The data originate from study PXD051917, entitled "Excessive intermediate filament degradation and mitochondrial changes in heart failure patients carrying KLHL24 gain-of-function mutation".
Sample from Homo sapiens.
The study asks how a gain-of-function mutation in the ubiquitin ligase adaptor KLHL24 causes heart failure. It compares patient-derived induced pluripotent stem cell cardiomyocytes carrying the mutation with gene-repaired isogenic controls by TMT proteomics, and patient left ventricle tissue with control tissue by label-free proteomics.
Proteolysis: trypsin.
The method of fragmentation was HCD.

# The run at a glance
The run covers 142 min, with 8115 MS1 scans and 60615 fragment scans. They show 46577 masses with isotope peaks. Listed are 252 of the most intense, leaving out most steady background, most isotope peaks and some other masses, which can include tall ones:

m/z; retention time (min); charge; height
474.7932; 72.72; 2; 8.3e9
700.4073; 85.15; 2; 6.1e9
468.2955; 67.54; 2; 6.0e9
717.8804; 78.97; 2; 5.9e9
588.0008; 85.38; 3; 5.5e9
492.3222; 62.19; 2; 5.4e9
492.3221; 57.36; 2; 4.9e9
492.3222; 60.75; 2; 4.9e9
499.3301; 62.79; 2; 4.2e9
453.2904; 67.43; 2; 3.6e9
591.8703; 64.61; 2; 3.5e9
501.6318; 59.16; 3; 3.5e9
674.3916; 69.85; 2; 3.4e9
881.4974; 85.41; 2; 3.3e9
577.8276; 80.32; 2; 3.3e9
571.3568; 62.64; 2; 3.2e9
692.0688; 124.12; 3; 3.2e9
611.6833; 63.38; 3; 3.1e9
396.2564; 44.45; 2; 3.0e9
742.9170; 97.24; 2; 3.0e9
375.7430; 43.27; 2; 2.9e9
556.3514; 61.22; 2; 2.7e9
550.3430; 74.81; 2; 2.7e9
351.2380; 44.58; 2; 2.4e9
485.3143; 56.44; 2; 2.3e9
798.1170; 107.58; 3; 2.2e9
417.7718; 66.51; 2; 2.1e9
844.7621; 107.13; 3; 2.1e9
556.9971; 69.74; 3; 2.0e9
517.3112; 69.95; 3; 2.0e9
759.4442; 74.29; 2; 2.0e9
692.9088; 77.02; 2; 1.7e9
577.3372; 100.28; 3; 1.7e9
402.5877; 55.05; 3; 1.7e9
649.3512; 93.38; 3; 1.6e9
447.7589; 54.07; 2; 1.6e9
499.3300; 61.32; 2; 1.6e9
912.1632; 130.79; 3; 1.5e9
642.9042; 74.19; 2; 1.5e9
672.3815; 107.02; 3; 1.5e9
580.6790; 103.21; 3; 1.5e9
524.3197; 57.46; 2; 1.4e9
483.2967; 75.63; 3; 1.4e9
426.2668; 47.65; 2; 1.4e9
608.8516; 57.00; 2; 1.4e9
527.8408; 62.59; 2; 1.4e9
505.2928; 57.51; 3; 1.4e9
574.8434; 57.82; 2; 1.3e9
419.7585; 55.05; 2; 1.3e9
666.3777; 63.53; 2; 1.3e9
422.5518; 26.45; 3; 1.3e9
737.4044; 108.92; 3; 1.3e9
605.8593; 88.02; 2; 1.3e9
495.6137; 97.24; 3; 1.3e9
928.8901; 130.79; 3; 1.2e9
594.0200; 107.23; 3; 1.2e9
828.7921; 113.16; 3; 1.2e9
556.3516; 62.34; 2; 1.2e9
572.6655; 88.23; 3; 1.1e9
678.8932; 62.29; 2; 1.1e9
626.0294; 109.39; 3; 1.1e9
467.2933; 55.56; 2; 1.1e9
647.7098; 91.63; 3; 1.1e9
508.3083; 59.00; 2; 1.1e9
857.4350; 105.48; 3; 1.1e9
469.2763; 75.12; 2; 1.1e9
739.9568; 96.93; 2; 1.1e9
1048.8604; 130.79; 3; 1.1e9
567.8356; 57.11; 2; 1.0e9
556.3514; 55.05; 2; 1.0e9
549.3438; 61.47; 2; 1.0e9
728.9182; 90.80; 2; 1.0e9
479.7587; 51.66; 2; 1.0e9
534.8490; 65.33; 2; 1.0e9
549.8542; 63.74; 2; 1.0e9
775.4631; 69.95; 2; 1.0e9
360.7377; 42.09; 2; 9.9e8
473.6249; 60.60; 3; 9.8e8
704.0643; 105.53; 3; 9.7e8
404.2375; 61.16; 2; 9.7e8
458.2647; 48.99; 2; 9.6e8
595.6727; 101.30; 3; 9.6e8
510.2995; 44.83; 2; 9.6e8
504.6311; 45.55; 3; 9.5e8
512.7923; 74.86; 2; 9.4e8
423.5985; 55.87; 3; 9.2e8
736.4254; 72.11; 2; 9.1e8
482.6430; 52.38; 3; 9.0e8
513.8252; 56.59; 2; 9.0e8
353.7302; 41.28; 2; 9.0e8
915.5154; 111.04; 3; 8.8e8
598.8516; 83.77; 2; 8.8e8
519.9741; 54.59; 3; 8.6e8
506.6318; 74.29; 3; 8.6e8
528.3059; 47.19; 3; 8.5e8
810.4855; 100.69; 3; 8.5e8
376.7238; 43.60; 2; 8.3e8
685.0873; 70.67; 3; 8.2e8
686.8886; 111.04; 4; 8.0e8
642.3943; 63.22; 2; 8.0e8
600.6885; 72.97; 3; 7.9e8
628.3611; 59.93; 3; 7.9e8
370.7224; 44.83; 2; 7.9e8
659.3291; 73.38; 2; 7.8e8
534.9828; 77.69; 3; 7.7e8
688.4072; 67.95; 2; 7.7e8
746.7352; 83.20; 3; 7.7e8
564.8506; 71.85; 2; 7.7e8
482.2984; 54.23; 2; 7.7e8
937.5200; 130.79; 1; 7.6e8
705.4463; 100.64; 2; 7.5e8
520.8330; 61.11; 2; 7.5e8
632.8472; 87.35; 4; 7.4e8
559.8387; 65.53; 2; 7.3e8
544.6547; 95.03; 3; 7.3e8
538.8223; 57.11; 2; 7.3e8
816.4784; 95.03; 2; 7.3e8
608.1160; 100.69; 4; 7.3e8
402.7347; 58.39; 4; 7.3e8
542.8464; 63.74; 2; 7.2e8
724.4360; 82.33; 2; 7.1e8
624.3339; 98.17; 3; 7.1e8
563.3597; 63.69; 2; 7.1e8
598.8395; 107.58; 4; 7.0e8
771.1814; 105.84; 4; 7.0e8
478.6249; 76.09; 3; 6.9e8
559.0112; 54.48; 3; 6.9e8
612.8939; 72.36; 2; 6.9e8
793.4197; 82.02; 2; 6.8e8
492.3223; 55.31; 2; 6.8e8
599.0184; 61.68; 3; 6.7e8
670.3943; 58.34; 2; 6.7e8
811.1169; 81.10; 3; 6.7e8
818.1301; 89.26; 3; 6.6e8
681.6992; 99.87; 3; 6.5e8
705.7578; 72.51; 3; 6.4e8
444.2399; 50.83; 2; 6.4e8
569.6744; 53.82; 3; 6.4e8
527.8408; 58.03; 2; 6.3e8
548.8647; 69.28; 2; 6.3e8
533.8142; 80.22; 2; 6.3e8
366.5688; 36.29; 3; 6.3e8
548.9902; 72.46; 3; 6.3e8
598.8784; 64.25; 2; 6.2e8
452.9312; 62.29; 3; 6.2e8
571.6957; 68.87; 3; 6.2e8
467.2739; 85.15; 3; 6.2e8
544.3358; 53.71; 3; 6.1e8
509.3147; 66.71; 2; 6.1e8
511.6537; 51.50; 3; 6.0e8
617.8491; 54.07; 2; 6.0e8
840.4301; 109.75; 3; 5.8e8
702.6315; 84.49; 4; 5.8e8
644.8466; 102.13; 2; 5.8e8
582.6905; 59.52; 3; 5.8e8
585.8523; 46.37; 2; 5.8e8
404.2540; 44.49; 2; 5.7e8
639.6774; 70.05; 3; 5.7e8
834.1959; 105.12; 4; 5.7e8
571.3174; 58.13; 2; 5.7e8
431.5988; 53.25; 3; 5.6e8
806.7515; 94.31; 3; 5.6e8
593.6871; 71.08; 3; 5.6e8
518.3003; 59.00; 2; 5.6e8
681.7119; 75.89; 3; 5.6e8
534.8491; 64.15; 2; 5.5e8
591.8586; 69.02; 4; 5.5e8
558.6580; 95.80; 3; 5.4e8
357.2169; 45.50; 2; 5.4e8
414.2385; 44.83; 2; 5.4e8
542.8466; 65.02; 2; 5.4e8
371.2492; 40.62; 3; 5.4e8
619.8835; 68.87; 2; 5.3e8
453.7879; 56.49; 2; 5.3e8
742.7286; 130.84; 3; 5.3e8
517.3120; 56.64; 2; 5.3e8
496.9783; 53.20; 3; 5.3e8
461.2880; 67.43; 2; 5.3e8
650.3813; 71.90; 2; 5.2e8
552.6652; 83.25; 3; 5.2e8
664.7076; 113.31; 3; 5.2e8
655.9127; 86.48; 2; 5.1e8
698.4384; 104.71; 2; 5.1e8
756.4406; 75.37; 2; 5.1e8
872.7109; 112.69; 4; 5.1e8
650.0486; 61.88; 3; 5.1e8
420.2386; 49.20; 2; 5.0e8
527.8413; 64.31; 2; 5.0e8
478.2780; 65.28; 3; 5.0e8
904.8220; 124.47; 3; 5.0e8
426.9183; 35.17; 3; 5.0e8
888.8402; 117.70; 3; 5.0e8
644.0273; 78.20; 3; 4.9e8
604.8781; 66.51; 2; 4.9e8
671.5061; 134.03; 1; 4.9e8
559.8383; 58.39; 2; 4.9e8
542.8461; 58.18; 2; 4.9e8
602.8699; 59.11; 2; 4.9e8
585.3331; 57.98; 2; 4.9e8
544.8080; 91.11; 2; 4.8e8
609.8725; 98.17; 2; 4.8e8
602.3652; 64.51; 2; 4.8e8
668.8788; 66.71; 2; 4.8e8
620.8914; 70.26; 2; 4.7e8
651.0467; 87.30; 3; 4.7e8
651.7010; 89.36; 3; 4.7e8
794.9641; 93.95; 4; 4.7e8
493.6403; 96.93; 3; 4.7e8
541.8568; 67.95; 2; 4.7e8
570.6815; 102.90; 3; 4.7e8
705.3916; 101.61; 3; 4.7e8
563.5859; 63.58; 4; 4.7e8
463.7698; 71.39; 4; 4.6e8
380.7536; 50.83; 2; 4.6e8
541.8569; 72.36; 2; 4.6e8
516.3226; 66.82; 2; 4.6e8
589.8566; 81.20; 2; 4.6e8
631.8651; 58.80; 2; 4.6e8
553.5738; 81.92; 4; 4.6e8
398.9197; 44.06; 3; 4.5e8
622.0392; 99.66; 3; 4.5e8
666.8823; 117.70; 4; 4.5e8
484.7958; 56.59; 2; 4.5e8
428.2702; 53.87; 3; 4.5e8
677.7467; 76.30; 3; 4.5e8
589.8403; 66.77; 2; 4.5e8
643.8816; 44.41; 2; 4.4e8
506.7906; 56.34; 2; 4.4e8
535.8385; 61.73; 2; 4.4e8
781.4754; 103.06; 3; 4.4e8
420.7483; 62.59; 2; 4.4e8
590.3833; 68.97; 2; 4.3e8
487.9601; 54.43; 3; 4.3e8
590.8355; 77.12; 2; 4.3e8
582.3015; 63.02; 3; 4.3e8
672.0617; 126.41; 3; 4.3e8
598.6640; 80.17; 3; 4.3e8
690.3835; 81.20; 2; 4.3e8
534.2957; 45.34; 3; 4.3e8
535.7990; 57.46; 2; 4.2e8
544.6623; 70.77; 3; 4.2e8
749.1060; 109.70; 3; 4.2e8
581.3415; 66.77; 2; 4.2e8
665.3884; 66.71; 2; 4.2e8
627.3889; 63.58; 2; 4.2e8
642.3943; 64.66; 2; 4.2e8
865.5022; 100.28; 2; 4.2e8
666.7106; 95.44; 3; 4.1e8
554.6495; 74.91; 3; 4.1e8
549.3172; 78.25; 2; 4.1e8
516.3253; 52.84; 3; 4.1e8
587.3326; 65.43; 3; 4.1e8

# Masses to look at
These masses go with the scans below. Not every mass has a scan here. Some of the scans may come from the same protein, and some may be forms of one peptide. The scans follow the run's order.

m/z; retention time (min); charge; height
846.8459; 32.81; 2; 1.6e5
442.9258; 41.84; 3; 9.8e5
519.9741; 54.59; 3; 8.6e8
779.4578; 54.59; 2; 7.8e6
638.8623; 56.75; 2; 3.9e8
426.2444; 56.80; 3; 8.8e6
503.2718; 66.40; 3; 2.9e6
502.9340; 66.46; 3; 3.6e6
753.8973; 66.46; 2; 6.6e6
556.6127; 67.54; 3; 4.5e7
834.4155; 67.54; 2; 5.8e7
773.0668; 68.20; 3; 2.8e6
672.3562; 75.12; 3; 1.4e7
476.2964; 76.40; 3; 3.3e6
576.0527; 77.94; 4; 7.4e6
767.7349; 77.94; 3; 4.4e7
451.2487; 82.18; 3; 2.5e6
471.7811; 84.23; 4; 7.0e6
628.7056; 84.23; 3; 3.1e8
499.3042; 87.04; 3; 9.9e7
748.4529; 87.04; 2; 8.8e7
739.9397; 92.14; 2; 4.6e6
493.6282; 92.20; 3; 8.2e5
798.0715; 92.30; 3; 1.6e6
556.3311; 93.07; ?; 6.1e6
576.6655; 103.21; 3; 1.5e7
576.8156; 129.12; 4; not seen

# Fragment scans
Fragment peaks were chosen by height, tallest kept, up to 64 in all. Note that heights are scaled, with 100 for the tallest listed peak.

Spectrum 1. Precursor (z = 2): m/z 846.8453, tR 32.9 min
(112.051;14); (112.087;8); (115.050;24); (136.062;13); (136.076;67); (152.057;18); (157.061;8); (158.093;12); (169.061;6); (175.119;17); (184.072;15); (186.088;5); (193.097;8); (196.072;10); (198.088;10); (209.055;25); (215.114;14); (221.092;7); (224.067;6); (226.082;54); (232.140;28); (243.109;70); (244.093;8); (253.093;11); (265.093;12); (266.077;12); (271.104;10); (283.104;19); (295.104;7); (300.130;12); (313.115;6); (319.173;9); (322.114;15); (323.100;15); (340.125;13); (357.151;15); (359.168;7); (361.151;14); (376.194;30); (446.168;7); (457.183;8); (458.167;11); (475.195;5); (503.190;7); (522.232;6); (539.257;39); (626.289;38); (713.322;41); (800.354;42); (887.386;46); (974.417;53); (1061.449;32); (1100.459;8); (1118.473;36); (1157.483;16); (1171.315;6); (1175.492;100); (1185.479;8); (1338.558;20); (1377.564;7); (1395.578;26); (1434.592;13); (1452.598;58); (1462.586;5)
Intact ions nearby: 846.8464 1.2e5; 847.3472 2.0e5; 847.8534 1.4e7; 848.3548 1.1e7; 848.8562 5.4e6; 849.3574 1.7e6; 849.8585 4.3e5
Labelled peaks: none made
Best match: none found

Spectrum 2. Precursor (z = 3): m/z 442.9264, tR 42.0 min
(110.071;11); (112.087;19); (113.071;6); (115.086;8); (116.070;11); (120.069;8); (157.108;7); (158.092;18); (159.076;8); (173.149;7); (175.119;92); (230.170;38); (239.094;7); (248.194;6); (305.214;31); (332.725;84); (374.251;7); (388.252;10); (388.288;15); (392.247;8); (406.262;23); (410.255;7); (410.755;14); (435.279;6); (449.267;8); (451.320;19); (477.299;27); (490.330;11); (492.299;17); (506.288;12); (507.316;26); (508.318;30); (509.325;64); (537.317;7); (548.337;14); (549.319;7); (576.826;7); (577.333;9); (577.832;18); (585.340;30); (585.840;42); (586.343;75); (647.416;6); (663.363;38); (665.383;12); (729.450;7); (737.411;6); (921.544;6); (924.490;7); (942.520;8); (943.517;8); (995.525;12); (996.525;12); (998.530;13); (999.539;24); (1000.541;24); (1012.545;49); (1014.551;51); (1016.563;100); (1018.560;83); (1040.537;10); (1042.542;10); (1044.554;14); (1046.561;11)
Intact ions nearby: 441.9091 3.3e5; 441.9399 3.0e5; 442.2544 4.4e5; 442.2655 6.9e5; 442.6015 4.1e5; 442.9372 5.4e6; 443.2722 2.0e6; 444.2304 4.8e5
Labelled peaks: none made
Best match: unidentified

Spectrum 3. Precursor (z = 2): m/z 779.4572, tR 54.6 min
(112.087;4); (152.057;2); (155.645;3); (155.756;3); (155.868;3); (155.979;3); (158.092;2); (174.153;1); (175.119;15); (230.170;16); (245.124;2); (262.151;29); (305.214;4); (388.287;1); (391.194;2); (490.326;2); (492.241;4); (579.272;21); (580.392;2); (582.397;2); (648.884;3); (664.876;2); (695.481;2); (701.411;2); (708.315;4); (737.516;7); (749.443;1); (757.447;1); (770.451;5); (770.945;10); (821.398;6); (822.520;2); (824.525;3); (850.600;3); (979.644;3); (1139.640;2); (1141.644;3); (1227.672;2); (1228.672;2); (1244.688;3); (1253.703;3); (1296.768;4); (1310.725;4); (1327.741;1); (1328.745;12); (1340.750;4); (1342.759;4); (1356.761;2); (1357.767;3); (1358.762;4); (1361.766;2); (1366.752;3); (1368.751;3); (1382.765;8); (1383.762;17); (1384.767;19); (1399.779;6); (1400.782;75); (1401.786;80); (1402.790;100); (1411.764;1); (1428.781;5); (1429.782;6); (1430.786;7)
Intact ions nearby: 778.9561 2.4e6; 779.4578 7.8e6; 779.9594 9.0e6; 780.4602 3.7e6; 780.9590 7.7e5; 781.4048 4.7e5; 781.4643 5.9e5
Labelled peaks:
175.119 y1
262.151 y2
391.194 y3
492.241 y4
579.272 y5
708.315 y6
821.398 y7
737.516 b1
850.600 b2
979.644 b3
1296.768 b6
648.884 b6 2+
158.092 y1-NH3
245.124 y2-NH3
770.451 prec-H2O 2+
770.945 prec-NH3 2+
112.087 imm. R-NH3
305.214 cleaved tag
Best match: [+304.2071]-K[+304.2071]LESTESR (prob. 99%)
Source protein: Prelamin-A/C (LMNA, P02545)

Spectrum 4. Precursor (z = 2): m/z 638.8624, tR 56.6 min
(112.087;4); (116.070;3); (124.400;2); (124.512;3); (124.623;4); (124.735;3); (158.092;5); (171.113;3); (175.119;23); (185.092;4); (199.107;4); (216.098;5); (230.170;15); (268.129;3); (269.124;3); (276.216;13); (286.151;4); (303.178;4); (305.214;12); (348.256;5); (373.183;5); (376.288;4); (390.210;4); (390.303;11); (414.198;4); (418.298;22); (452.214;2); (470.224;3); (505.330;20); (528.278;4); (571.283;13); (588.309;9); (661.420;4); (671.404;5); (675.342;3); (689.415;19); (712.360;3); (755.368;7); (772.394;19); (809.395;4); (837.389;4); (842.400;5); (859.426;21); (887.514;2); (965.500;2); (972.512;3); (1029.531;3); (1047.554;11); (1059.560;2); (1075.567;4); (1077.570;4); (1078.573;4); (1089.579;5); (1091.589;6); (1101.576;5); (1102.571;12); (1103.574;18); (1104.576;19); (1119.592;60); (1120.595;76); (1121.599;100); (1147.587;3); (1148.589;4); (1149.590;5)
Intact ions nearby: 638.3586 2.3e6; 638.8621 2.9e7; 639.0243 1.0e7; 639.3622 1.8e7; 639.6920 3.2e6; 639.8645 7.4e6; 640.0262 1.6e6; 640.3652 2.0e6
Labelled peaks:
175.119 y1
303.178 y2
390.210 y3
588.309 y5
675.342 y6
772.394 y7
859.426 y8
418.298 b1
505.330 b2
689.415 b4
887.514 b6
158.092 y1-NH3
286.151 y2-NH3
373.183 y3-NH3
571.283 y5-NH3
755.368 y7-NH3
842.400 y8-NH3
671.404 b4-H2O
390.303 a1
661.420 a4
414.198 internal PTSQ
470.224 internal PSPTS
112.087 imm. R-NH3
305.214 cleaved tag
Best match: [+304.2071]-LSPSPTSQR (prob. 99%)
Source protein: Prelamin-A/C (LMNA, P02545)

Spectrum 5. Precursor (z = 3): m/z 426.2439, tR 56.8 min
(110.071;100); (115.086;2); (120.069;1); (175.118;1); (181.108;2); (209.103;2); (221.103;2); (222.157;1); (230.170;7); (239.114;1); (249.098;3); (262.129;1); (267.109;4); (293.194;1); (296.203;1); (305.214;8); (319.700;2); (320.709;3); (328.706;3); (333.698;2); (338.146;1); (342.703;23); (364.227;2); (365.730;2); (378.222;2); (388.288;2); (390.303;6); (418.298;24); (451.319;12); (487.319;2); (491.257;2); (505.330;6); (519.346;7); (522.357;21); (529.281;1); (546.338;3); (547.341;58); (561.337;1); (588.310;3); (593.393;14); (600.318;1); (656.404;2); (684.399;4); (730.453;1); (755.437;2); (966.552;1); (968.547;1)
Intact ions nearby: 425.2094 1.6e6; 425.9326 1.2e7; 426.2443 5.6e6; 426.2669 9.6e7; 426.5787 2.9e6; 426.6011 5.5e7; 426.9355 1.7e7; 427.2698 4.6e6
Same neutral mass as scan 4, in a different charge state and at about the same time. Recurring here: that scan's b1, b2, y1 and y5.
Labelled peaks:
175.118 y1
491.257 y4
588.310 y5
418.298 b1
505.330 b2
487.319 b2-H2O
390.303 a1
305.214 cleaved tag
Best match: [+304.2071]-LSPSPTSQR (prob. 90%)
Source protein: Prelamin-A/C (LMNA, P02545)

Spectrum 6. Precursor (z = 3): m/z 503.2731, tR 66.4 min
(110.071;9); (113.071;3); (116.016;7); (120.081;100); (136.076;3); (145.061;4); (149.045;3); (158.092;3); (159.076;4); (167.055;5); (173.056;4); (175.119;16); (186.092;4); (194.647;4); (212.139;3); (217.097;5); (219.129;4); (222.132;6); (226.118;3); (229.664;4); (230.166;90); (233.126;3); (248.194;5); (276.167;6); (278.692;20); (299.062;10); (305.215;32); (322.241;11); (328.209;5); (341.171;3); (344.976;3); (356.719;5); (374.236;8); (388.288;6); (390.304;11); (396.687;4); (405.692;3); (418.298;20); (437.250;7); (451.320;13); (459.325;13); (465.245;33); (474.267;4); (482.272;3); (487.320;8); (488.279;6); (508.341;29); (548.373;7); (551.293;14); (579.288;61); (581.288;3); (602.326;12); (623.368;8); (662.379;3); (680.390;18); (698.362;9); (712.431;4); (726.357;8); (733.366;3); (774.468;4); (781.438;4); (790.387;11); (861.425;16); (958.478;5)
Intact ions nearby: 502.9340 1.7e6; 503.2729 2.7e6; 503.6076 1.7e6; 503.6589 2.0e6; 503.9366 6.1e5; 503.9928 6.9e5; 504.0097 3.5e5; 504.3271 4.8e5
Labelled peaks:
451.320 y1
508.341 y2
623.368 y3
680.390 y4
781.438 y5
465.245 b1
579.288 b2
726.357 b3
662.379 y4-H2O
437.250 a1
551.293 a2
698.362 a3
145.061 internal GD-CO
159.076 internal TG
173.056 internal GD
120.081 imm. F
305.215 cleaved tag
Best match: [+304.2071]-C[+57.0215]NFTGDGK[+304.2071] picked at isotope +1 (prob. 90%)
Source protein: Arpin (ARPIN, Q7Z6K5)

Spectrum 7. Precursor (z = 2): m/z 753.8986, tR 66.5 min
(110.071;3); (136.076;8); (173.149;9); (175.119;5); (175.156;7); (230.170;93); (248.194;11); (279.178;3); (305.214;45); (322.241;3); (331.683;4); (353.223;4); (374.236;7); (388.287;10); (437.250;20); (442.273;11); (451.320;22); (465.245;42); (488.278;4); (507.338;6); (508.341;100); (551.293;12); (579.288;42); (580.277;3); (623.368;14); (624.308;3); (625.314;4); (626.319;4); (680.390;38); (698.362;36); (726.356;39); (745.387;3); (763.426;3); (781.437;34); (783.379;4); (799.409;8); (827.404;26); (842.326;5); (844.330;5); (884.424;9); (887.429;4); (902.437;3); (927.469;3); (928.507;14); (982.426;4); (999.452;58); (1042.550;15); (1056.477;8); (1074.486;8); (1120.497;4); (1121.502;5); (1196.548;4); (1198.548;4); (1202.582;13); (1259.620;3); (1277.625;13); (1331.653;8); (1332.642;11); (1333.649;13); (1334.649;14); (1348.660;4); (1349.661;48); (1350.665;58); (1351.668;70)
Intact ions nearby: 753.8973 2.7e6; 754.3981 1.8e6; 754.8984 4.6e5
Labelled peaks:
451.320 y1
508.341 y2
623.368 y3
680.390 y4
781.437 y5
928.507 y6
1042.550 y7
465.245 b1
579.288 b2
726.356 b3
827.404 b4
884.424 b5
999.452 b6
1056.477 b7
763.426 y5-H2O
982.426 b6-NH3
437.250 a1
551.293 a2
698.362 a3
799.409 a4
745.387 prec-NH3 2+
305.214 cleaved tag
Best match: [+304.2071]-C[+57.0215]NFTGDGK[+304.2071] (prob. 99%)
Source protein: Arpin (ARPIN, Q7Z6K5)

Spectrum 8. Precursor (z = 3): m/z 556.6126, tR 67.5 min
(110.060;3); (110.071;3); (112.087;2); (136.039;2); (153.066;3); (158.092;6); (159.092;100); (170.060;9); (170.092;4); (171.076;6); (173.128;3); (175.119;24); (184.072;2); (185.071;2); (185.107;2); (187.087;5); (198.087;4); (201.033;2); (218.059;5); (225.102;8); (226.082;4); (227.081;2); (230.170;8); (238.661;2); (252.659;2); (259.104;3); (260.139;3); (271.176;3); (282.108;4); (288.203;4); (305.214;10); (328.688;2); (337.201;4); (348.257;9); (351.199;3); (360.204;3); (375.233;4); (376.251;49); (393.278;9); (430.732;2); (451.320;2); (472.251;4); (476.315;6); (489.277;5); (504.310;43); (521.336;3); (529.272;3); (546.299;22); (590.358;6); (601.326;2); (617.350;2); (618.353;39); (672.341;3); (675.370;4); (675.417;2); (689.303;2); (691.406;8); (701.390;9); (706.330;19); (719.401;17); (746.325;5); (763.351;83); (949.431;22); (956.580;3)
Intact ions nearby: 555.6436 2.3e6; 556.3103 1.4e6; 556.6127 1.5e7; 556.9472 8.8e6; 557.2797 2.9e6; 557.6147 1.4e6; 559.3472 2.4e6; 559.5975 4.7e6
Labelled peaks:
175.119 y1
288.203 y2
375.233 y3
489.277 y4
546.299 y5
706.330 y6
763.351 y7
949.431 y8
376.251 b1
504.310 b2
618.353 b3
719.401 b4
158.092 y1-NH3
271.176 y2-NH3
472.251 y4-NH3
529.272 y5-NH3
689.303 y6-NH3
746.325 y7-NH3
601.326 b3-NH3
701.390 b4-H2O
348.257 a1
476.315 a2
590.358 a3
691.406 a4
218.059 internal GC[+57.0215]
259.104 internal GNS
112.087 imm. R-NH3
159.092 imm. W
305.214 cleaved tag
Best match: [+304.2071]-AQNTWGC[+57.0215]GNSLR (prob. 99%)
Source protein: Prelamin-A/C (LMNA, P02545)

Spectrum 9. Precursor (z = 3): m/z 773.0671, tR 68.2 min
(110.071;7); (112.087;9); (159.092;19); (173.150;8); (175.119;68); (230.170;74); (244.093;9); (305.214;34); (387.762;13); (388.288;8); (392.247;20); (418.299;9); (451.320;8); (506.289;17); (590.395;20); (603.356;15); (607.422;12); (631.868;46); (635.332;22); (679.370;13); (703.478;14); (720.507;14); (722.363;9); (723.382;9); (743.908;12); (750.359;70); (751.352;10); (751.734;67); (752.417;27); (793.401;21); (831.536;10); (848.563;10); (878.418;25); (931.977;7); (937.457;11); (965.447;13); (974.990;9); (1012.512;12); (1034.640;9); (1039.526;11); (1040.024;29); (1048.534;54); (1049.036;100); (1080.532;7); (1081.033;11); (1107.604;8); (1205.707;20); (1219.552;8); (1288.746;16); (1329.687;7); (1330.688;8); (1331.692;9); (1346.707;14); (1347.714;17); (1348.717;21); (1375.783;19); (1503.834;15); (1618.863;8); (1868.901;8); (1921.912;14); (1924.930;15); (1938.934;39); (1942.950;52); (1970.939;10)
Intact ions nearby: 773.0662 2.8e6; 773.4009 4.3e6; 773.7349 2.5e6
Labelled peaks:
175.119 y1
607.422 y2
720.507 y3
848.563 y4
1034.640 y5
1205.707 y7
603.356 y7 2+
392.247 b1
506.289 b2
635.332 b3
750.359 b4
878.418 b5
965.447 b6
590.395 y2-NH3
703.478 y3-NH3
831.536 y4-NH3
1288.746 y8-CH4SO
1375.783 y9-CH4SO
1503.834 y10-CH4SO
1618.863 y11-CH4SO
1219.552 b9-CH4SO
722.363 a4
937.457 a6
751.734 prec-CH4SO 3+
112.087 imm. R-NH3
159.092 imm. W
305.214 cleaved tag
Best match: [+304.2071]-SNEDQSM[+15.9949]GNWQIK[+304.2071]R (prob. 99%)
Source protein: Prelamin-A/C (LMNA, P02545)

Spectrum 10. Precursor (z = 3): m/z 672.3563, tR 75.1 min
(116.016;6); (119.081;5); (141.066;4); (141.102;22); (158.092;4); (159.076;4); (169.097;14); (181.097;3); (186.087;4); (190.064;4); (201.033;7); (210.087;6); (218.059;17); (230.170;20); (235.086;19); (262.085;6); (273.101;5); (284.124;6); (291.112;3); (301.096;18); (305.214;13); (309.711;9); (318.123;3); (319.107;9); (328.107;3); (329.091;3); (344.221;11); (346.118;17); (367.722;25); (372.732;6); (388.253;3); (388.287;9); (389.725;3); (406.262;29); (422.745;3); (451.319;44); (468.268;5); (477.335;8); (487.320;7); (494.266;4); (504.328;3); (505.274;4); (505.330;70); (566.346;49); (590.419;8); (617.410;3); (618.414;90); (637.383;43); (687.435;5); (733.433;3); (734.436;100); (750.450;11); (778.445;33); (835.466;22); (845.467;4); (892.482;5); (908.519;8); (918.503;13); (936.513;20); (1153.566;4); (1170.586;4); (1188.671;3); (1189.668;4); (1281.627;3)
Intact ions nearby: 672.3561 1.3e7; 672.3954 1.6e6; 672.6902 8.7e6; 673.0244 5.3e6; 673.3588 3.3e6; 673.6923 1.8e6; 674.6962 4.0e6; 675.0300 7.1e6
Labelled peaks:
451.319 y1
566.346 y2
637.383 y3
734.436 y4
367.722 y4 2+
406.262 b1
505.330 b2
618.414 b3
778.445 b4
835.466 b5
936.513 b6
1153.566 b8
1281.627 b9
845.467 y5-NH3
422.745 y5-H2O 2+
487.320 b2-H2O
918.503 b6-H2O
477.335 a2
590.419 a3
750.450 a4
908.519 a6
141.066 internal GT-H2O
141.102 internal PA-CO
158.092 internal GQ-CO
159.076 internal GT
169.097 internal PA
186.087 internal GQ
190.064 internal C[+57.0215]G-CO
218.059 internal C[+57.0215]G
262.085 internal TC[+57.0215]
284.124 internal PAD
301.096 internal C[+57.0215]GT-H2O
319.107 internal C[+57.0215]GT
346.118 internal C[+57.0215]GQ
305.214 cleaved tag
Best match: [+304.2071]-TVLC[+57.0215]GTC[+57.0215]GQPADK[+304.2071] (prob. 99%)
Source protein: Prelamin-A/C (LMNA, P02545)

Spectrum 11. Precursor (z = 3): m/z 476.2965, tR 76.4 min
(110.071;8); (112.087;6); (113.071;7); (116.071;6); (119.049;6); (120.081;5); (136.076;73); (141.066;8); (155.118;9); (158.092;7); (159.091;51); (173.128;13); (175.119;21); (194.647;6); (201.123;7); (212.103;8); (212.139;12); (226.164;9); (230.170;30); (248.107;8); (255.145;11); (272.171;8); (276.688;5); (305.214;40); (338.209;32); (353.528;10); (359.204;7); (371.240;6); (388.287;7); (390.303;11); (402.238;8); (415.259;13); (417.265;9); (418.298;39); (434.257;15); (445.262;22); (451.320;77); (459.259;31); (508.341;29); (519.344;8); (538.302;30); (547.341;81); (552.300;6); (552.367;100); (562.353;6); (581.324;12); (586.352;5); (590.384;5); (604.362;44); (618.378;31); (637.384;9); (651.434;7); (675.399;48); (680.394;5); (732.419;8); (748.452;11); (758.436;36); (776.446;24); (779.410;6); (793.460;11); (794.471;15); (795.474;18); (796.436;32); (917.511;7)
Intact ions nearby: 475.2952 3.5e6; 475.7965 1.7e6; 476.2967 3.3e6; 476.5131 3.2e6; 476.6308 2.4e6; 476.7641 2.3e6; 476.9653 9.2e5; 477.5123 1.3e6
Labelled peaks:
451.320 y1
226.164 y1 2+
552.367 y2
276.688 y2 2+
651.434 y3
418.298 b1
547.341 b2
618.378 b3
675.399 b4
776.446 b5
758.436 b5-H2O
390.303 a1
519.344 a2
590.384 a3
748.452 a5
305.214 cleaved tag
Best match: [+304.2071]-LEAGTVTK[+304.2071] (prob. 99%)
Source protein: Arpin (ARPIN, Q7Z6K5)

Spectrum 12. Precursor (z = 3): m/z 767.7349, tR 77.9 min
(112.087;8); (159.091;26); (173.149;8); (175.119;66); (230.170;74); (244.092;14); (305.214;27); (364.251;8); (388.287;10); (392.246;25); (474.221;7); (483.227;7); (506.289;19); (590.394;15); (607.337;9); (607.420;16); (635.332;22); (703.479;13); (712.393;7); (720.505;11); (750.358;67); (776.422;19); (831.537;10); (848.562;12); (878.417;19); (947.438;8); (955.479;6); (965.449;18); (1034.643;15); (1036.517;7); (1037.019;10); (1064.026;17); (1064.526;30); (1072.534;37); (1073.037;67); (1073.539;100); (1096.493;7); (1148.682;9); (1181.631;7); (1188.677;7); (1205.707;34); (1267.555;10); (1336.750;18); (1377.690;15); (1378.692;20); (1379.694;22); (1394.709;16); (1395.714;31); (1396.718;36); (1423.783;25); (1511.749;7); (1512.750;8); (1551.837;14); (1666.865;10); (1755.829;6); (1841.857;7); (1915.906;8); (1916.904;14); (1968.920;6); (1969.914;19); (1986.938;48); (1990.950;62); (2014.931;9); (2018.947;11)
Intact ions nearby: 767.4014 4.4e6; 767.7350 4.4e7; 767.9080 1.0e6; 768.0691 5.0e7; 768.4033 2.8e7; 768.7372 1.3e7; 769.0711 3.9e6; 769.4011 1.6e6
Against scan 9, this peptide measures about 16.00 Da lighter. Shared peaks include scan 9's b5, b6, y1, y2, y3, y4, y5 and y7.
Labelled peaks:
175.119 y1
607.420 y2
720.505 y3
848.562 y4
1034.643 y5
1148.682 y6
1205.707 y7
1336.750 y8
1423.783 y9
712.393 y9 2+
1551.837 y10
776.422 y10 2+
1666.865 y11
955.479 y13 2+
392.246 b1
506.289 b2
635.332 b3
750.358 b4
878.417 b5
965.449 b6
1096.493 b7
1267.555 b9
590.394 y2-NH3
703.479 y3-NH3
831.537 y4-NH3
1188.677 y7-NH3
947.438 b6-H2O
364.251 a1
607.337 a3
244.092 internal NE
112.087 imm. R-NH3
159.091 imm. W
305.214 cleaved tag
Best match: [+304.2071]-SNEDQSMGNWQIK[+304.2071]R (prob. 99%)
Source protein: Prelamin-A/C (LMNA, P02545)

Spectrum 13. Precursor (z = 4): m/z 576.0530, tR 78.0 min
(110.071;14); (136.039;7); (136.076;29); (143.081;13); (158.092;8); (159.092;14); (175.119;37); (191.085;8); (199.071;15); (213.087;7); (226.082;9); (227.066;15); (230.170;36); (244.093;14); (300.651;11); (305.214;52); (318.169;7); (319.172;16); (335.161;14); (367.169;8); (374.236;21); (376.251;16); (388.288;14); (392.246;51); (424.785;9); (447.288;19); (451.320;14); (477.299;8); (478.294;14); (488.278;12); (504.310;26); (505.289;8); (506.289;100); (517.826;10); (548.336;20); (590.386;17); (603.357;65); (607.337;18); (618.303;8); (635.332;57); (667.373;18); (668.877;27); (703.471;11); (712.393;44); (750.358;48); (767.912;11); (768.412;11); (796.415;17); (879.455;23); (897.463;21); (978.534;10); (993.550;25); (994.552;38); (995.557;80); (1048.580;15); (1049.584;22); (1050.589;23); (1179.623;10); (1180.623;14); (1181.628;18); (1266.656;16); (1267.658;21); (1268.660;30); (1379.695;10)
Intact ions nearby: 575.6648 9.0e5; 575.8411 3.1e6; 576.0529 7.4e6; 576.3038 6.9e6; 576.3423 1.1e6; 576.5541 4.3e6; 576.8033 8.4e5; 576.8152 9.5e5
The same neutral mass as scan 12, at another charge and at about the same time. Recurring here: scan 12's b1, b2, b3, b4, y1 and y9 2+.
Labelled peaks:
175.119 y1
424.785 y4 2+
517.826 y5 2+
603.357 y7 2+
668.877 y8 2+
712.393 y9 2+
392.246 b1
506.289 b2
635.332 b3
750.358 b4
158.092 y1-NH3
767.912 y10-NH3 2+
488.278 b2-H2O
618.303 b3-NH3
478.294 a2
607.337 a3
226.082 internal NE-H2O
244.093 internal NE
159.092 imm. W
305.214 cleaved tag
768.412 y10-NH3 2+ 13C
Best match: [+304.2071]-SNEDQSMGNWQIK[+304.2071]R (prob. 99%)
Source protein: Prelamin-A/C (LMNA, P02545)

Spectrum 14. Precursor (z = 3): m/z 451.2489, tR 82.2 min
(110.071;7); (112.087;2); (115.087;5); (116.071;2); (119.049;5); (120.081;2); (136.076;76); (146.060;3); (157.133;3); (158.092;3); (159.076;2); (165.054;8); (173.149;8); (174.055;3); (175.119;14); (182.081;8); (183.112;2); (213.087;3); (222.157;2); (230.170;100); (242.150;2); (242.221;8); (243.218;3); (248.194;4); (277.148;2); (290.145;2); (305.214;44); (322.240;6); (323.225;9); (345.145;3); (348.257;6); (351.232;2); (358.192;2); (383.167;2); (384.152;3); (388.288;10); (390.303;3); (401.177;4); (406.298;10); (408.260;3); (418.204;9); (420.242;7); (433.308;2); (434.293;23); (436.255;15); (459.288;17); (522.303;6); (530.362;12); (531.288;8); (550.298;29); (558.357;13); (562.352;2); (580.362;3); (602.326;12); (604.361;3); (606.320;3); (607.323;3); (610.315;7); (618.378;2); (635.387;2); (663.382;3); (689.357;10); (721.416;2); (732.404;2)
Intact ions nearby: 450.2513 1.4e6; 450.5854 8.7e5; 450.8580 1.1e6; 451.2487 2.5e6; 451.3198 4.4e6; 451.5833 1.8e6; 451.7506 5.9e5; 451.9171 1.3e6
Labelled peaks:
175.119 y1
290.145 y2
418.204 y3
531.288 y4
602.326 y5
689.357 y6
436.255 b1
550.298 b2
663.382 b3
158.092 y1-NH3
401.177 y3-NH3
732.404 b4-H2O
408.260 a1
522.303 a2
635.387 a3
112.087 imm. R-NH3
305.214 cleaved tag
Best match: [+304.2071]-MNLSAIQDR (prob. 99%)
Source protein: ADP-ribosylation factor-like protein 8A (ARL8A, Q96BM9) (or a close relative)

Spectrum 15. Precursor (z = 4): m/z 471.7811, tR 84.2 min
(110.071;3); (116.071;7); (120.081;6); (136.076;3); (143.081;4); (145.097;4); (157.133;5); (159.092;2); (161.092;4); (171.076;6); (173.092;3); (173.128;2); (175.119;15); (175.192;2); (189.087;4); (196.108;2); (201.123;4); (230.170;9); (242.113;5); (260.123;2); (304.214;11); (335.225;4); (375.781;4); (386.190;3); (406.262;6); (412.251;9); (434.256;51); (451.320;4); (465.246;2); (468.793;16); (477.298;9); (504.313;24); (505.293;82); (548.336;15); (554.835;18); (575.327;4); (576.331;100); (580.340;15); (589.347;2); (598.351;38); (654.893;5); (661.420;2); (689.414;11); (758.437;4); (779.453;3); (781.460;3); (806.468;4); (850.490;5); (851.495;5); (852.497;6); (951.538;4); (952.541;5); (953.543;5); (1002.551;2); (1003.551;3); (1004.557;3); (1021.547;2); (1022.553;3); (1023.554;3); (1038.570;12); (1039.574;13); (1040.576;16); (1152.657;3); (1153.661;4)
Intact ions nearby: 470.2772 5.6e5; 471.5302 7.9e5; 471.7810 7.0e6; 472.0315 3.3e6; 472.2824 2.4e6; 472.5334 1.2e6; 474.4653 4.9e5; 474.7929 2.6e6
Labelled peaks:
175.119 y1
304.214 y2 2+
412.251 y4 2+
468.793 y5 2+
504.313 y6 2+
554.835 y7 2+
598.351 y8 2+
654.893 y9 2+
434.256 b1
505.293 b2
576.331 b3
689.414 b4
806.468 y4-NH3
589.347 y8-H2O 2+
758.437 b5-H2O
406.262 a1
477.298 a2
548.336 a3
661.420 a4
143.081 internal AA
145.097 internal TA-CO
161.092 internal ST-CO
171.076 internal ST-H2O
173.092 internal TA
173.128 internal LS-CO
189.087 internal ST
201.123 internal LS
242.113 internal STA-H2O
260.123 internal STA
Best match: [+304.2071]-EAALSTALSEK[+304.2071]R (prob. 99%)
Source protein: Prelamin-A/C (LMNA, P02545)

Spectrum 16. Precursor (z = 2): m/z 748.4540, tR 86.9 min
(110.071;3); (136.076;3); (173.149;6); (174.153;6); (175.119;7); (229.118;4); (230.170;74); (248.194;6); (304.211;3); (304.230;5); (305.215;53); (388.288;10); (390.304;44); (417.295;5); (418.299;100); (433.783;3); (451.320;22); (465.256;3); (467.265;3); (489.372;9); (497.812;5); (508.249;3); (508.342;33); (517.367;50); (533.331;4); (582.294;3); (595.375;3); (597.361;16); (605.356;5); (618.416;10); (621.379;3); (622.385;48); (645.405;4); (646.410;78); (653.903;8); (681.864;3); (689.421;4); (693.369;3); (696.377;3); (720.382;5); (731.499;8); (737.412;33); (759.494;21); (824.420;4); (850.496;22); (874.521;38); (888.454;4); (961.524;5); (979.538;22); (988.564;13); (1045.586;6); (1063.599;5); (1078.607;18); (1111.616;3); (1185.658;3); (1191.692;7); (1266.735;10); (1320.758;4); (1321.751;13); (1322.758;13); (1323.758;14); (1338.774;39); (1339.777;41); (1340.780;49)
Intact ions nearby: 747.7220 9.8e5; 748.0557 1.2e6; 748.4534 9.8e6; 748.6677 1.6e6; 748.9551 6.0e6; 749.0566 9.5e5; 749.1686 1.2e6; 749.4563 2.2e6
Labelled peaks:
451.320 y1
508.342 y2
622.385 y3
737.412 y4
850.496 y5
979.538 y6
1078.607 y7
418.299 b1
517.367 b2
646.410 b3
759.494 b4
874.521 b5
988.564 b6
1045.586 b7
605.356 y3-NH3
720.382 y4-NH3
961.524 y6-H2O
390.304 a1
489.372 a2
618.416 a3
731.499 a4
229.118 internal VE
305.215 cleaved tag
Best match: [+304.2071]-LVEIDNGK[+304.2071] (prob. 99%)
Source protein: Prelamin-A/C (LMNA, P02545)

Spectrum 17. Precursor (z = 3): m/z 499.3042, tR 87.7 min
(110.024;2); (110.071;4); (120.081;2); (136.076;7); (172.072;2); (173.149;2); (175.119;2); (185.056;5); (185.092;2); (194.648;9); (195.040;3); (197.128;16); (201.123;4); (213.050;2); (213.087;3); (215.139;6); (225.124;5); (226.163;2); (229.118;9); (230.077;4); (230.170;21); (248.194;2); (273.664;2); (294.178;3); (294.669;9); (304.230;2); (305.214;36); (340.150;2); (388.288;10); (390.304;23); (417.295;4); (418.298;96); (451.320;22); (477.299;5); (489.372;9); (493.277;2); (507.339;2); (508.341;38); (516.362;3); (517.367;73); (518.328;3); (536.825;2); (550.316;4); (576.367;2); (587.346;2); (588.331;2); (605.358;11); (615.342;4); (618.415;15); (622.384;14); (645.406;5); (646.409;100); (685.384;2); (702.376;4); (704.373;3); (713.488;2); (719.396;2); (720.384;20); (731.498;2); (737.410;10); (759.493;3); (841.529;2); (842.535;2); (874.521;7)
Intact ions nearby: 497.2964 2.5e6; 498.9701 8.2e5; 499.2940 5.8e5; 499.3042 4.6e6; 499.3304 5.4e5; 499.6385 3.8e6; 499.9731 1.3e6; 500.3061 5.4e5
The same neutral mass as scan 16, at another charge. Recurring here: that scan's b2, b3, b4, b5, y1, y2, y3 and y4.
Labelled peaks:
451.320 y1
226.163 y1 2+
508.341 y2
622.384 y3
737.410 y4
418.298 b1
517.367 b2
646.409 b3
759.493 b4
874.521 b5
605.358 y3-NH3
719.396 y4-H2O
720.384 y4-NH3
390.304 a1
489.372 a2
618.415 a3
731.498 a4
172.072 internal NG
201.123 internal VE-CO
229.118 internal VE
230.077 internal DN
305.214 cleaved tag
Best match: [+304.2071]-LVEIDNGK[+304.2071] (prob. 99%)
Source protein: Prelamin-A/C (LMNA, P02545)

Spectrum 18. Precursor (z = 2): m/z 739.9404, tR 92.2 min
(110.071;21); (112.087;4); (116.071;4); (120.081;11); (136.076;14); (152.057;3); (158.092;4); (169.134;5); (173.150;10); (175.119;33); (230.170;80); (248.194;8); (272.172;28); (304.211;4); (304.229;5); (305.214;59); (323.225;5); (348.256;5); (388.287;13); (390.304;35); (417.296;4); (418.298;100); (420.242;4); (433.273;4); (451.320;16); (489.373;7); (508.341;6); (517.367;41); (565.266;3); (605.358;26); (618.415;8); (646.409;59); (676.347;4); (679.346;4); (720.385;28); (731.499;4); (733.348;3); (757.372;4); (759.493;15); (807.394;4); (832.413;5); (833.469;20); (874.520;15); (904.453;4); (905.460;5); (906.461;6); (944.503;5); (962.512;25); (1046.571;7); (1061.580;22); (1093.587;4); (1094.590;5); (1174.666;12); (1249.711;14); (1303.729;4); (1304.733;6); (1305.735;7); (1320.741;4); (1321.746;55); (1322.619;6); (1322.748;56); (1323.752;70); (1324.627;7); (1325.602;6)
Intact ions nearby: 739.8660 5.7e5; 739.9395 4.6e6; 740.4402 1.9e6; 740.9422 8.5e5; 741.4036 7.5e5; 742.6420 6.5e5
Relative to scan 17, this peptide measures about 17.02 Da lighter. Recurring here: scan 17's b1, b2, b3, b4, b5, y1 and y2. Moved by the same mass: scan 17's y3 to 605.358, y4 to 720.385.
Labelled peaks:
451.320 y1
508.341 y2
605.358 y3
720.385 y4
833.469 y5
962.512 y6
1061.580 y7
418.298 b1
517.367 b2
646.409 b3
759.493 b4
874.520 b5
944.503 y6-H2O
390.304 a1
489.373 a2
618.415 a3
731.499 a4
305.214 cleaved tag
Best match: [+304.2071]-LVEIDN[-17.0265]GK[+304.2071] (prob. 90%)
Source protein: Prelamin-A/C (LMNA, P02545)

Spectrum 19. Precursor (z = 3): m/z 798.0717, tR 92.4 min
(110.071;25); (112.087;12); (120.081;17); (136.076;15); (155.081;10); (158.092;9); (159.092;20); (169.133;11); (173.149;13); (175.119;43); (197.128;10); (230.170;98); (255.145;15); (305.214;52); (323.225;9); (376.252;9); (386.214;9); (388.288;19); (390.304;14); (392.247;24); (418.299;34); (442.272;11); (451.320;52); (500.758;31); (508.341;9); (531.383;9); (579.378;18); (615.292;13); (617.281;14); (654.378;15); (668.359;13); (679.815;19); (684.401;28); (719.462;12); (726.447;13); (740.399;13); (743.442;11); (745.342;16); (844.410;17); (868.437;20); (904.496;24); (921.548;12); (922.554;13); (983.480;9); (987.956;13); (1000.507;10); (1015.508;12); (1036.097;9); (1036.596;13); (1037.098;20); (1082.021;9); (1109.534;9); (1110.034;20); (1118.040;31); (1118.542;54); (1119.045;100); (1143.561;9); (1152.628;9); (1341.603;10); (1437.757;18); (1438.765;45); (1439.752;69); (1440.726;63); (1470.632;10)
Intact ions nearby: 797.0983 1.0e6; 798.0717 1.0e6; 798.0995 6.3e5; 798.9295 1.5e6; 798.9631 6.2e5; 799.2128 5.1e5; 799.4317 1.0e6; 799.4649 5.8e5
Labelled peaks:
175.119 y1
386.214 y4
617.281 y6
745.342 y7
844.410 y8
1000.507 y9
500.758 y9 2+
615.292 y11 2+
679.815 y12 2+
987.956 y17 2+
418.299 b1
531.383 b2
719.462 b4
158.092 y1-NH3
255.145 y2-NH3
983.480 y9-NH3
1341.603 y12-NH3
1470.632 y13-NH3
390.304 a1
112.087 imm. R-NH3
159.092 imm. W
305.214 cleaved tag
Best match: [+304.2071]-ILTSWEENDRVQC[+57.0215]AGGPR (prob. 99%)
Source protein: Serine/threonine-protein phosphatase 6 regulatory subunit 1 (PPP6R1, Q9UPN7)
Further peaks fit a co-eluting peptide: [+304.2071]-SFEEAFQK[+304.2071] [z=2] - y1 451.320, y2 579.378, b3 668.359, y3 726.447, b5 868.437, b6 1015.508, b7 1143.561

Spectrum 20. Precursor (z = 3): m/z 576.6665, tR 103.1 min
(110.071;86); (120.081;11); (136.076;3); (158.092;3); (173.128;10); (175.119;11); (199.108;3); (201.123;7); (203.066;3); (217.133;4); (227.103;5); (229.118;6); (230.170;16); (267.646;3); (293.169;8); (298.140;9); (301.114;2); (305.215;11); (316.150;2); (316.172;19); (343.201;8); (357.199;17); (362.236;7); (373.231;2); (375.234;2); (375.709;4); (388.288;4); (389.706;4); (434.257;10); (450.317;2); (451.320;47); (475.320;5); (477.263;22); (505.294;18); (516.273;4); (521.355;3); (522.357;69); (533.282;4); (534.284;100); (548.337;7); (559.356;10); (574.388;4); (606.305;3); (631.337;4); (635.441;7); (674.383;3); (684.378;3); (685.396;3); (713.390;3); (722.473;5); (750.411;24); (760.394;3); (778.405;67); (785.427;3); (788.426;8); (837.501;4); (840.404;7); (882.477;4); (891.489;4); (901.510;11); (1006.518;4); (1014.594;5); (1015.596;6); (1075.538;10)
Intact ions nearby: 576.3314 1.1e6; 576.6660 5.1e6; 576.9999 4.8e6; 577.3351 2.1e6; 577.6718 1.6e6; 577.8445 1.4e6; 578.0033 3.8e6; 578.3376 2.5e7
Labelled peaks:
451.320 y1
522.357 y2
635.441 y3
722.473 y4
837.501 y5
362.236 b1
477.263 b2
534.284 b3
631.337 b4
778.405 b5
891.489 b6
1006.518 b7
516.273 b3-H2O
760.394 b5-H2O
1075.538 b8-H2O
750.411 a5
173.128 internal SL-CO
201.123 internal SL
203.066 internal DS
229.118 internal LD
298.140 internal LDS-H2O
316.150 internal LDS
120.081 imm. F
305.215 cleaved tag
Best match: [+304.2071]-GDGPFLDSLAK[+304.2071] (prob. 99%)
Source protein: Arpin (ARPIN, Q7Z6K5)

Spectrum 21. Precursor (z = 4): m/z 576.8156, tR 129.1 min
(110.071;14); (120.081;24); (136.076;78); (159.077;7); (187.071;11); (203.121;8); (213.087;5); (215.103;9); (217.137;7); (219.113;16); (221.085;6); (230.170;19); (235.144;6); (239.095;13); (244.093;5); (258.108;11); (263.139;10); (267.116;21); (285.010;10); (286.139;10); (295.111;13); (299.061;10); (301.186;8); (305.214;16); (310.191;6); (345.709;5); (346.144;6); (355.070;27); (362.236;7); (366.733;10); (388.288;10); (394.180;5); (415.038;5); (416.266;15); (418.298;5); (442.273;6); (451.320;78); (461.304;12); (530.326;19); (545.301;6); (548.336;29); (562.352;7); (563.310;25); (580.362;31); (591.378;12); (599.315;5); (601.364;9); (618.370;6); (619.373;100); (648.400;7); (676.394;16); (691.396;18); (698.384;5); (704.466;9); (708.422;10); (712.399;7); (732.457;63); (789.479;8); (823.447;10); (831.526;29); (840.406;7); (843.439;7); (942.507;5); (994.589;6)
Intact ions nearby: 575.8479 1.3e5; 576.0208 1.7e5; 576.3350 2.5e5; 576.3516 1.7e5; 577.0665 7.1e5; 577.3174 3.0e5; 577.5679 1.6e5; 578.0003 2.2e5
Labelled peaks:
451.320 y1
580.362 y2
708.422 y3
823.447 y4
843.439 y12 2+
362.236 b1
461.304 b2
548.336 b3
619.373 b4
732.457 b5
831.526 b6
994.589 b7
562.352 y2-H2O
691.396 y3-NH3
345.709 y3-H2O 2+
530.326 b3-H2O
601.364 b4-H2O
591.378 a4
704.466 a5
159.077 internal SA
187.071 internal DA
215.103 internal VD
235.144 internal VY-CO
244.093 internal DQ
258.108 internal QE
263.139 internal VY
267.116 internal YM-CO
286.139 internal VDA
295.111 internal YM
346.144 internal MVD
394.180 internal VYM
136.076 imm. Y
305.214 cleaved tag
Best match: [+304.2071]-GVSAIVYMVDAADQEK[+304.2071] (prob. 99%)
Source protein: ADP-ribosylation factor-like protein 8A (ARL8A, Q96BM9)

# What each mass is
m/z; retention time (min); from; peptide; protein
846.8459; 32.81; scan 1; not assigned; -
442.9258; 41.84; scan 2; not assigned; -
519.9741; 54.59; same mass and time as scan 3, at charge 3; [+304.2071]-K[+304.2071]LESTESR; LMNA
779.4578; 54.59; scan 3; [+304.2071]-K[+304.2071]LESTESR; LMNA
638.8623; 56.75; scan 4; [+304.2071]-LSPSPTSQR; LMNA
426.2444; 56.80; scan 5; [+304.2071]-LSPSPTSQR; LMNA
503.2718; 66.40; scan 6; [+304.2071]-C[+57.0215]NFTGDGK[+304.2071] picked at isotope +1; ARPIN
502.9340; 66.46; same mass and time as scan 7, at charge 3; [+304.2071]-C[+57.0215]NFTGDGK[+304.2071]; ARPIN
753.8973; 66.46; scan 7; [+304.2071]-C[+57.0215]NFTGDGK[+304.2071]; ARPIN
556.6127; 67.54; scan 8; [+304.2071]-AQNTWGC[+57.0215]GNSLR; LMNA
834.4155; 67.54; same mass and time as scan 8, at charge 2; [+304.2071]-AQNTWGC[+57.0215]GNSLR; LMNA
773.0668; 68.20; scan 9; [+304.2071]-SNEDQSM[+15.9949]GNWQIK[+304.2071]R; LMNA
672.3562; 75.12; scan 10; [+304.2071]-TVLC[+57.0215]GTC[+57.0215]GQPADK[+304.2071]; LMNA
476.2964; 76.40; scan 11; [+304.2071]-LEAGTVTK[+304.2071]; ARPIN
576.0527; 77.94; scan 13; [+304.2071]-SNEDQSMGNWQIK[+304.2071]R; LMNA
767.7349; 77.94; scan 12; [+304.2071]-SNEDQSMGNWQIK[+304.2071]R; LMNA
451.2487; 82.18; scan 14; [+304.2071]-MNLSAIQDR; ARL8A (or a close relative)
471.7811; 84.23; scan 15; [+304.2071]-EAALSTALSEK[+304.2071]R; LMNA
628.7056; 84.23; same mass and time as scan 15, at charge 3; [+304.2071]-EAALSTALSEK[+304.2071]R; LMNA
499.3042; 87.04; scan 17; [+304.2071]-LVEIDNGK[+304.2071]; LMNA
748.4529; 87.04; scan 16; [+304.2071]-LVEIDNGK[+304.2071]; LMNA
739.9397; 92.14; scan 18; [+304.2071]-LVEIDN[-17.0265]GK[+304.2071]; LMNA
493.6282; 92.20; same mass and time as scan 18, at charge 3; [+304.2071]-LVEIDN[-17.0265]GK[+304.2071]; LMNA
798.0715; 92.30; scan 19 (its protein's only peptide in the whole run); [+304.2071]-ILTSWEENDRVQC[+57.0215]AGGPR; PPP6R1 (rests on one peptide)
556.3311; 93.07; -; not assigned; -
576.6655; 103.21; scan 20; [+304.2071]-GDGPFLDSLAK[+304.2071]; ARPIN
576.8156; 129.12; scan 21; [+304.2071]-GVSAIVYMVDAADQEK[+304.2071]; ARL8A

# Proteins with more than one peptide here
- Scans 3, 4, 5, 8, 9, 10, 12, 13, 15, 16, 17 and 18: 7 peptides of Prelamin-A/C (LMNA, P02545). These scans cover residues 145-156, 226-233, 389-397, 420-427, 458-471, 516-527 and 585-597 of its 664 residues.
- Scans 6, 7, 11 and 20: 3 peptides of Arpin (ARPIN, Q7Z6K5). These scans cover residues 164-190 of its 226 residues.
- Scans 14 and 21: 2 peptides of ADP-ribosylation factor-like protein 8A (ARL8A, Q96BM9). These scans cover residues 88-103 and 147-155 of its 186 residues. 1 of the peptides could also come from a close relative.